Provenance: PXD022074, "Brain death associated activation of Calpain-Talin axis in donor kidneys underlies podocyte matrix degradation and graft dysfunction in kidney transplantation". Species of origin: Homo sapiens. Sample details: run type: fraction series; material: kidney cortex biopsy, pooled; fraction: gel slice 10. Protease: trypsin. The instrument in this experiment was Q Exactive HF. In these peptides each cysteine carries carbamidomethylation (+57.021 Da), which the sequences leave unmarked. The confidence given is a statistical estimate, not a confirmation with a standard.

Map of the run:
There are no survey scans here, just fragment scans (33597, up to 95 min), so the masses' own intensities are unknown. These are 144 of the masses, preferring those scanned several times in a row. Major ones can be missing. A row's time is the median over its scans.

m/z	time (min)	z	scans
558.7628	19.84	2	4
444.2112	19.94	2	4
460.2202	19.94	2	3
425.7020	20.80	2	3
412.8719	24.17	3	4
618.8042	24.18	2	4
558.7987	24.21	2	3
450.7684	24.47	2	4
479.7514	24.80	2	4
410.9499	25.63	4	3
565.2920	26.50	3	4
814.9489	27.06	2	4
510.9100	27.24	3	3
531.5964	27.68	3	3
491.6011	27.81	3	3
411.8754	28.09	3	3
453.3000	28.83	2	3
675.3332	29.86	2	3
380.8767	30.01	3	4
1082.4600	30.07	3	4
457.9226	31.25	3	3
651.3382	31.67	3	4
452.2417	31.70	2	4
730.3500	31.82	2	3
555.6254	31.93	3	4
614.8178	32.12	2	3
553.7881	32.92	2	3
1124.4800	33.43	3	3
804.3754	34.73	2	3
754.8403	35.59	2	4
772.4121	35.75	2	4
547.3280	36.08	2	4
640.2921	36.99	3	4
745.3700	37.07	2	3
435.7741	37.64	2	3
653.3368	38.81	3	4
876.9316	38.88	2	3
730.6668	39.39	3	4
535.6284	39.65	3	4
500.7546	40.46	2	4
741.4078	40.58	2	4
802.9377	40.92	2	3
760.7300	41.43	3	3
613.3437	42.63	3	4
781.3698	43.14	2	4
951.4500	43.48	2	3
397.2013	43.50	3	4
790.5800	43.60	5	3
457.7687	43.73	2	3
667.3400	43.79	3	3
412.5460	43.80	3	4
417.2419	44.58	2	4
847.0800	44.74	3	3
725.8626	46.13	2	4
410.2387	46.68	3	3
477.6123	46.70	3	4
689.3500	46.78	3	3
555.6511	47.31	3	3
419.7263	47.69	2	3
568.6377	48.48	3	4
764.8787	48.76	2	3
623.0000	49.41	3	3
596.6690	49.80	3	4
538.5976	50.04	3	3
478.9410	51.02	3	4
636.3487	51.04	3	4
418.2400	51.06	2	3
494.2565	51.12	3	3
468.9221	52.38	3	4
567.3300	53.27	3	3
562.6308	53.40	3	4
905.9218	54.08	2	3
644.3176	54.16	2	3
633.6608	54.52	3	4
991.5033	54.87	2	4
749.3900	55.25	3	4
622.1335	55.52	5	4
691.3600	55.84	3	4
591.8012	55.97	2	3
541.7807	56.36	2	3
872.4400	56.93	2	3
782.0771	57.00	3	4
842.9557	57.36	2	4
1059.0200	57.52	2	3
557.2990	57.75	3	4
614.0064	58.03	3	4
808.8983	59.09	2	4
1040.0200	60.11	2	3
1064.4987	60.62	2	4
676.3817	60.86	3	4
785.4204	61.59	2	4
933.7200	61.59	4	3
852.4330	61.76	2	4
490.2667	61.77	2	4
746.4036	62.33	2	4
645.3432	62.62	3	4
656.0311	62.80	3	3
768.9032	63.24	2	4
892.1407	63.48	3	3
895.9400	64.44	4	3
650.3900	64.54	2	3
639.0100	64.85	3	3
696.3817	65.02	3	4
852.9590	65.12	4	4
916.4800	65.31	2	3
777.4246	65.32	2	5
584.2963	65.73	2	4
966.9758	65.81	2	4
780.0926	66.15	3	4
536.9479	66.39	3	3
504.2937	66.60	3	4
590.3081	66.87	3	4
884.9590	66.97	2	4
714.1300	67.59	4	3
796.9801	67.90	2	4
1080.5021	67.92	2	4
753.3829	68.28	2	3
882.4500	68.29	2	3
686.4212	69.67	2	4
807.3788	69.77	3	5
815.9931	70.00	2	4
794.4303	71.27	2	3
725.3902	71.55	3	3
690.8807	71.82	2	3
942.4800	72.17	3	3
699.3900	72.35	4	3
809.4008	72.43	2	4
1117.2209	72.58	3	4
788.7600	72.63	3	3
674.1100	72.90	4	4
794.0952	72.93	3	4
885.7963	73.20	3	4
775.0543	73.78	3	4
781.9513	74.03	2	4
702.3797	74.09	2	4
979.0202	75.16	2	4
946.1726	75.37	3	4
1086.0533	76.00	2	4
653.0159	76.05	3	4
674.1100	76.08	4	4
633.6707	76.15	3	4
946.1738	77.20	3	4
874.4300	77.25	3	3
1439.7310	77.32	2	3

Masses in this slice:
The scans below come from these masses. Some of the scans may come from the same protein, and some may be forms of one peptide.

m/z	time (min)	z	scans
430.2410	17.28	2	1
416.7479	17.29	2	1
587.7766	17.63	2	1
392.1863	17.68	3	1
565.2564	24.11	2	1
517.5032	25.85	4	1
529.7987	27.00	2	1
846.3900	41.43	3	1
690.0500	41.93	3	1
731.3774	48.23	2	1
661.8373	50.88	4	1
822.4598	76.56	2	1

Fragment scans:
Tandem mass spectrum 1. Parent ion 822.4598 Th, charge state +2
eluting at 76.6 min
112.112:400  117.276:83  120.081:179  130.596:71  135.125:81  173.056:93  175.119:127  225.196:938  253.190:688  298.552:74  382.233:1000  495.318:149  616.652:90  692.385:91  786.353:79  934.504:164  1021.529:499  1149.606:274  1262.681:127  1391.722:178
Top candidate: [Delta:H(2)C(2)]-LLELQSIGTNNFLR
Est. probability: 35%
Source protein: Mitochondrial proton/calcium exchanger protein (LETM1, O95202), if the peptide is right
Peaks accounted for:
mz,ion
175.12,y1
934.50,y8
1021.53,y9
1149.61,y10
1262.68,y11
1391.72,y12
253.19,b2
382.23,b3
495.32,b4
692.39,b6-18
112.11,a1
225.20,a2
120.08,immonium F

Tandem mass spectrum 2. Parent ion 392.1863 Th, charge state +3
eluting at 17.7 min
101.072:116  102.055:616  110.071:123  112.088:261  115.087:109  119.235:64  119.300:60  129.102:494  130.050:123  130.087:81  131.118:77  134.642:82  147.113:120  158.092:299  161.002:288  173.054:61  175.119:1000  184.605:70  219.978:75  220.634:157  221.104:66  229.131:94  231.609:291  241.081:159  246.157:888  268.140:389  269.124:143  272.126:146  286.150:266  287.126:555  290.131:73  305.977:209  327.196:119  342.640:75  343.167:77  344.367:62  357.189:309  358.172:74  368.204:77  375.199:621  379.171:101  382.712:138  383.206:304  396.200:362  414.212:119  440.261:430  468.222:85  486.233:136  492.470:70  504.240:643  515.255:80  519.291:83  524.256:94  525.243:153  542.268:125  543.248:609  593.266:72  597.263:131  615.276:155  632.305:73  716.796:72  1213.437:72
Top candidate: ERQEQEEAR
Est. probability: 99%
Source protein: Src substrate cortactin (CTTN, Q14247)
Peaks accounted for:
mz,ion
175.12,y1
246.16,y2
375.20,y3
504.24,y4
632.31,y5
286.15,b2
414.21,b3
543.25,b4
272.13,b4(2+)
158.09,y1-17
229.13,y2-17
357.19,y3-18
358.17,y3-17
486.23,y4-18
615.28,y5-17
268.14,b2-18
269.12,b2-17
396.20,b3-18
525.24,b4-18
102.06,a1
515.26,a4
542.27,RQEQ internal
101.07,immonium Q
112.09,immonium R-17

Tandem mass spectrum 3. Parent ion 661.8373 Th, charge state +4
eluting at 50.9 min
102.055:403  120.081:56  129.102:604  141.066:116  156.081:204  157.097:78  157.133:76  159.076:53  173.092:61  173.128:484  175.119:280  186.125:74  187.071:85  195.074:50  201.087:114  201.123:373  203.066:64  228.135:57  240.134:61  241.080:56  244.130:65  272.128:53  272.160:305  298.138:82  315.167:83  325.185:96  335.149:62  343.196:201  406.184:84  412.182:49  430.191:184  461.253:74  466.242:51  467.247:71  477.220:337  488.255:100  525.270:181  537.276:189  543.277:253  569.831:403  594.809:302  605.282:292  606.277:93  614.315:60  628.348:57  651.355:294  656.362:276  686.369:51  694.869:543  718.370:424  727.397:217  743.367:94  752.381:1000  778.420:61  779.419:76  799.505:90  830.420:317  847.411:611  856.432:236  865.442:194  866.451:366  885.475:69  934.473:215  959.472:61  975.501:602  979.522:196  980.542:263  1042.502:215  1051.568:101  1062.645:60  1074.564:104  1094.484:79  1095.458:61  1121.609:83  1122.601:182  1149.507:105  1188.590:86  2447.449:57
Top candidate: ADDKLIAEEGVDSLNVKELQAACR
Est. probability: 99%
Source protein: Mitochondrial proton/calcium exchanger protein (LETM1, O95202)
Peaks accounted for:
mz,ion
175.12,y1
335.15,y2
406.18,y3
477.22,y4
605.28,y5
718.37,y6
847.41,y7
975.50,y8
488.26,y8(2+)
1074.56,y9
594.81,y10(2+)
651.36,y11(2+)
694.87,y12(2+)
752.38,y13(2+)
830.42,y15(2+)
959.47,y17(2+)
187.07,b2
430.19,b4
543.28,b5
656.36,b6
727.40,b7
856.43,b8
1042.50,b10
743.37,y13-18(2+)
412.18,b4-18
525.27,b5-18
159.08,a2
129.10,GV-28 internal
157.10,GV internal
173.09,AE-28 internal
173.13,SL-28 internal
201.09,AE internal
201.12,SL internal
203.07,DS internal
228.14,LN internal
244.13,DK internal
315.17,SLN internal
102.06,immonium E

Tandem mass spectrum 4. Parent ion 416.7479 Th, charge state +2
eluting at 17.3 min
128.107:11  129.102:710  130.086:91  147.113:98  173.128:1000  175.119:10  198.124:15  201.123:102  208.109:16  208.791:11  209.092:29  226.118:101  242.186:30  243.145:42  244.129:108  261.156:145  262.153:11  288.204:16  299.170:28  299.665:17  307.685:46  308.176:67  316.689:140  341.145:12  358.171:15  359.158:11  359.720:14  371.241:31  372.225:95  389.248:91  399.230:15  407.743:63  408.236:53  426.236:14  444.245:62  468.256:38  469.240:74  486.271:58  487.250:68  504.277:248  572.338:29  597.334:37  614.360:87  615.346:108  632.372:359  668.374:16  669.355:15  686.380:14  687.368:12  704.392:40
Top candidate: SLKDKNK
Est. probability: 99%
Source protein: Mitochondrial proton/calcium exchanger protein (LETM1, O95202)
Peaks accounted for:
mz,ion
147.11,y1
261.16,y2
389.25,y3
504.28,y4
632.37,y5
316.69,y5(2+)
201.12,b2
444.25,b4
572.34,b5
686.38,b6
129.10,y1-18
130.09,y1-17
243.15,y2-18
244.13,y2-17
371.24,y3-18
372.23,y3-17
486.27,y4-18
487.25,y4-17
614.36,y5-18
615.35,y5-17
307.69,y5-18(2+)
308.18,y5-17(2+)
426.24,b4-18
668.37,b6-18
669.36,b6-17
173.13,a2
407.74,parent-18(2+)
408.24,parent-17(2+)
242.19,LK internal
358.17,DKN internal

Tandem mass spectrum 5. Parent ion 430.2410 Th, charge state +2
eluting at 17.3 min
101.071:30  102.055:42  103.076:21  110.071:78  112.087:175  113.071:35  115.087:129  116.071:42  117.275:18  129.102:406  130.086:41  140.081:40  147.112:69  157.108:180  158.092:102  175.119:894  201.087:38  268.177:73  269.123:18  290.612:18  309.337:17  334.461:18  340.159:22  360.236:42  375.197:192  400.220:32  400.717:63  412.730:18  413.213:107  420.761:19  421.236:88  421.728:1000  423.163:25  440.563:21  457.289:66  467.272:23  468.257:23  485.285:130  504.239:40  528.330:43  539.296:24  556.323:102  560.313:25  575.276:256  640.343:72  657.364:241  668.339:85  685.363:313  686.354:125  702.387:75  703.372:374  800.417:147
Top candidate: RKAEAER
Est. probability: 99%
Source protein: Src substrate cortactin (CTTN, Q14247) (or a close relative)
Peaks accounted for:
mz,ion
175.12,y1
375.20,y3
504.24,y4
575.28,y5
703.37,y6
485.29,b4
556.32,b5
685.36,b6
157.11,y1-18
158.09,y1-17
686.35,y6-17
268.18,b2-17
467.27,b4-18
468.26,b4-17
539.30,b5-17
668.34,b6-17
457.29,a4
657.36,a6
421.24,parent-18(2+)
421.73,parent-17(2+)
201.09,AE internal
400.22,KAEA internal
102.06,immonium E
112.09,immonium R-17

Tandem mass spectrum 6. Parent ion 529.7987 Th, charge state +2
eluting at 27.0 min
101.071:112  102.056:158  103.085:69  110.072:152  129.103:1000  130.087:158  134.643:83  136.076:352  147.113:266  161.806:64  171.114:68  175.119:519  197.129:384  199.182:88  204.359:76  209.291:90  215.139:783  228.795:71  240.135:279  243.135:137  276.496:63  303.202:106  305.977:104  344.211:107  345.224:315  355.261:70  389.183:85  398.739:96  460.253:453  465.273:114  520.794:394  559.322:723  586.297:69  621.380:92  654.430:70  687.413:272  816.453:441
Top candidate: ELEKVDAVR
Est. probability: 90%
Source protein: Peptidylprolyl isomerase domain and WD repeat-containing protein 1 (PPWD1, Q96BP3)
Peaks accounted for:
mz,ion
175.12,y1
345.22,y3
460.25,y4
559.32,y5
687.41,y6
344.21,y6(2+)
816.45,y7
465.27,y8(2+)
243.14,b2
102.06,a1
215.14,a2
520.79,parent-18(2+)
171.11,AV internal

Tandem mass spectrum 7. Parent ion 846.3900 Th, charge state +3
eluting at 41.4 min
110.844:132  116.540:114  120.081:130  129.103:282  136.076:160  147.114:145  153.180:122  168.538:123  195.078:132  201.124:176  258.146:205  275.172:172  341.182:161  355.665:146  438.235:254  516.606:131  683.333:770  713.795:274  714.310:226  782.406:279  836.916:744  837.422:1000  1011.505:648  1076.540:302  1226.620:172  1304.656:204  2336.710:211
Top candidate: DRM[Oxidation]DKNASTFEDVTQVSSAYQK selected as M+1
Est. probability: 85%
Source protein: Src substrate cortactin (CTTN, Q14247)
Peaks accounted for:
mz,ion
147.11,y1
275.17,y2
438.24,y3
683.33,y6
782.41,y7
1011.51,y9
713.80,b12(2+)
129.10,y1-18
258.15,y2-17
201.12,VT internal
120.08,immonium F
136.08,immonium Y

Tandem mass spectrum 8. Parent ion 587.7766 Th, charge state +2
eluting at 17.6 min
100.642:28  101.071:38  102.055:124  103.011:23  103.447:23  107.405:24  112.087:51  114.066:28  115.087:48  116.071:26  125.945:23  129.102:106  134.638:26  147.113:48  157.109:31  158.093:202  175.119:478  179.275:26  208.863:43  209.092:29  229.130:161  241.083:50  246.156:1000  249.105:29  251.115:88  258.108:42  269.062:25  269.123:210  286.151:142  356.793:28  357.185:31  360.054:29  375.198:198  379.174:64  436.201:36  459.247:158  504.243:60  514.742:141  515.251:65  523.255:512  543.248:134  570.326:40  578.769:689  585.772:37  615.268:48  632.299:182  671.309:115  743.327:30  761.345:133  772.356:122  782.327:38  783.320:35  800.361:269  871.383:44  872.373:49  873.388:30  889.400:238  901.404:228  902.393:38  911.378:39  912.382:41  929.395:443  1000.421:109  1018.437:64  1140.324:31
The same neutral mass as scan 2, at another charge and at about the same time. Recurring here: that scan's b2, b4, y1, y2, y3, y4 and y5.
Top candidate: ERQEQEEAR
Est. probability: 99%
Source protein: Src substrate cortactin (CTTN, Q14247)
Peaks accounted for:
mz,ion
175.12,y1
246.16,y2
375.20,y3
504.24,y4
632.30,y5
761.35,y6
889.40,y7
523.26,y8(2+)
286.15,b2
543.25,b4
671.31,b5
800.36,b6
929.40,b7
1000.42,b8
157.11,y1-18
158.09,y1-17
229.13,y2-17
357.19,y3-18
615.27,y5-17
743.33,y6-18
871.38,y7-18
872.37,y7-17
436.20,y7-18(2+)
514.74,y8-17(2+)
269.12,b2-17
783.32,b6-17
911.38,b7-18
102.06,a1
772.36,a6
901.40,a7
578.77,parent-18(2+)
258.11,QE internal
101.07,immonium Q
112.09,immonium R-17
912.38,b7-18+i

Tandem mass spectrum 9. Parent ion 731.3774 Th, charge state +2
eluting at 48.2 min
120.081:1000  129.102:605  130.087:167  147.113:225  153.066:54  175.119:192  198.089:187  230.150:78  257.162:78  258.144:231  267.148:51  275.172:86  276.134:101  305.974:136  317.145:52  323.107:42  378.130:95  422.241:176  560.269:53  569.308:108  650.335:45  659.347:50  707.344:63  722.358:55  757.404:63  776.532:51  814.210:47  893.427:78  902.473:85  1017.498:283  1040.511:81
Top candidate: GSATKDFSVFFQK
Est. probability: 90%
Source protein: Mitochondrial proton/calcium exchanger protein (LETM1, O95202)
Peaks accounted for:
mz,ion
147.11,y1
275.17,y2
422.24,y3
569.31,y4
902.47,y7
1017.50,y8
659.35,y11(2+)
317.15,b4
560.27,b6
707.34,b7
893.43,b9
1040.51,b10
129.10,y1-18
130.09,y1-17
257.16,y2-18
258.14,y2-17
650.34,y11-18(2+)
198.09,b3-18
722.36,parent-18(2+)
230.15,TK internal
276.13,FQ internal
120.08,immonium F

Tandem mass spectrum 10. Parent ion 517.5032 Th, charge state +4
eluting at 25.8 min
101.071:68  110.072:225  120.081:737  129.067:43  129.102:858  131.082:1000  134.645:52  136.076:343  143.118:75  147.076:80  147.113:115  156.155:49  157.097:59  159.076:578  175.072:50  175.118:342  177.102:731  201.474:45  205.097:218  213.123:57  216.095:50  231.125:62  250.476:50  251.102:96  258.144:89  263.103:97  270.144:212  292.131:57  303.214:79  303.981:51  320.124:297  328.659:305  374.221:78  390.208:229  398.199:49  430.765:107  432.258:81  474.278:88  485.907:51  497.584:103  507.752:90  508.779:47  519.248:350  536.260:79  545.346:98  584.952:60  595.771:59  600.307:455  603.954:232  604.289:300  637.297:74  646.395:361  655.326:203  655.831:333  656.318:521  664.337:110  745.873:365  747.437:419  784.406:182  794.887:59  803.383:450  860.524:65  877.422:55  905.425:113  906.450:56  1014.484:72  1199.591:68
Top candidate: SAVGFDYQGKTEKHESQR
Est. probability: 99%
Source protein: Src substrate cortactin (CTTN, Q14247)
Peaks accounted for:
mz,ion
175.12,y1
390.21,y3
519.25,y4
656.32,y5
328.66,y5(2+)
784.41,y6
1014.48,y8
507.75,y8(2+)
1199.59,y10
600.31,y10(2+)
664.34,y11(2+)
745.87,y12(2+)
497.58,y12(3+)
803.38,y13(2+)
584.95,y14(3+)
905.43,y15(2+)
603.95,y15(3+)
159.08,b2
258.14,b3
655.33,y11-18(2+)
655.83,y11-17(2+)
131.08,a2
129.10,VG-28 internal
157.10,VG internal
177.10,GF-28 internal
205.10,GF internal
216.10,SQ internal
263.10,FD internal
292.13,YQ internal
320.12,GFD internal
101.07,immonium Q
110.07,immonium H
120.08,immonium F
136.08,immonium Y
604.29,y15(3+)+i

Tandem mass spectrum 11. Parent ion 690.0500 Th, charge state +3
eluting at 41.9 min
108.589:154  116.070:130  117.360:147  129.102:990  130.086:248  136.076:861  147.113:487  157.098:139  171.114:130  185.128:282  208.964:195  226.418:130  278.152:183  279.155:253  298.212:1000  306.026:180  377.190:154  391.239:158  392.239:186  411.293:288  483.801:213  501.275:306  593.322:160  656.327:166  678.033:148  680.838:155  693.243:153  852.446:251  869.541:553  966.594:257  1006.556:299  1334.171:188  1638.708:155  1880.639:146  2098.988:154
Top candidate: no reliable match

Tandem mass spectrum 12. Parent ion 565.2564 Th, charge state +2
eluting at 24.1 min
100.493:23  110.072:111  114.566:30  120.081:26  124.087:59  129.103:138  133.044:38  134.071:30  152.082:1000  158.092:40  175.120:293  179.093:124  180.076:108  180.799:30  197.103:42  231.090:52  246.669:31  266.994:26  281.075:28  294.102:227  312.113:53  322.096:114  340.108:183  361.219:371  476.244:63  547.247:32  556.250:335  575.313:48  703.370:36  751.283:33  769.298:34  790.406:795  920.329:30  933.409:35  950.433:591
Top candidate: [Acetyl]-HCSQVDSVR
Est. probability: 85%
Source protein: Src substrate cortactin (CTTN, Q14247)
Peaks accounted for:
mz,ion
175.12,y1
361.22,y3
476.24,y4
575.31,y5
703.37,y6
790.41,y7
950.43,y8
180.08,b1
340.11,b2
769.30,b6
158.09,y1-17
933.41,y8-17
322.10,b2-18
751.28,b6-18
152.08,a1
312.11,a2
556.25,parent-18(2+)
110.07,immonium H
133.04,immonium C(cam)

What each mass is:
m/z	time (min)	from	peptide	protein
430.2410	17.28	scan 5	RKAEAER	CTTN (or a close relative)
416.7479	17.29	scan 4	SLKDKNK	LETM1
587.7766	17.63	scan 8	ERQEQEEAR	CTTN
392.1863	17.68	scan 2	ERQEQEEAR	CTTN
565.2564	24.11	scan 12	[Acetyl]-HCSQVDSVR	CTTN
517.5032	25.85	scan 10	SAVGFDYQGKTEKHESQR	CTTN
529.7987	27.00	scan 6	ELEKVDAVR	PPWD1
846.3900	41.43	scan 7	DRM[Oxidation]DKNASTFEDVTQVSSAYQK selected as M+1	CTTN
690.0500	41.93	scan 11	unassigned	-
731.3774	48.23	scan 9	GSATKDFSVFFQK	LETM1
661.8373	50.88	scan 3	ADDKLIAEEGVDSLNVKELQAACR	LETM1
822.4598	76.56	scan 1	[Delta:H(2)C(2)]-LLELQSIGTNNFLR (only a guess)	LETM1, if the peptide is right

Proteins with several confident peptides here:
- Scans 2, 5, 7, 8, 10 and 12: 5 peptides of Src substrate cortactin (CTTN, Q14247). These scans cover residues 111-119, 172-189, 315-336, 367-373 and 380-388 of its 550 residues. 1 of the peptides could also come from a close relative.
- Scans 3, 4 and 9: 3 peptides of Mitochondrial proton/calcium exchanger protein (LETM1, O95202). These scans cover residues 126-132, 280-292 and 357-380 of its 739 residues. Scan 1 may belong here too.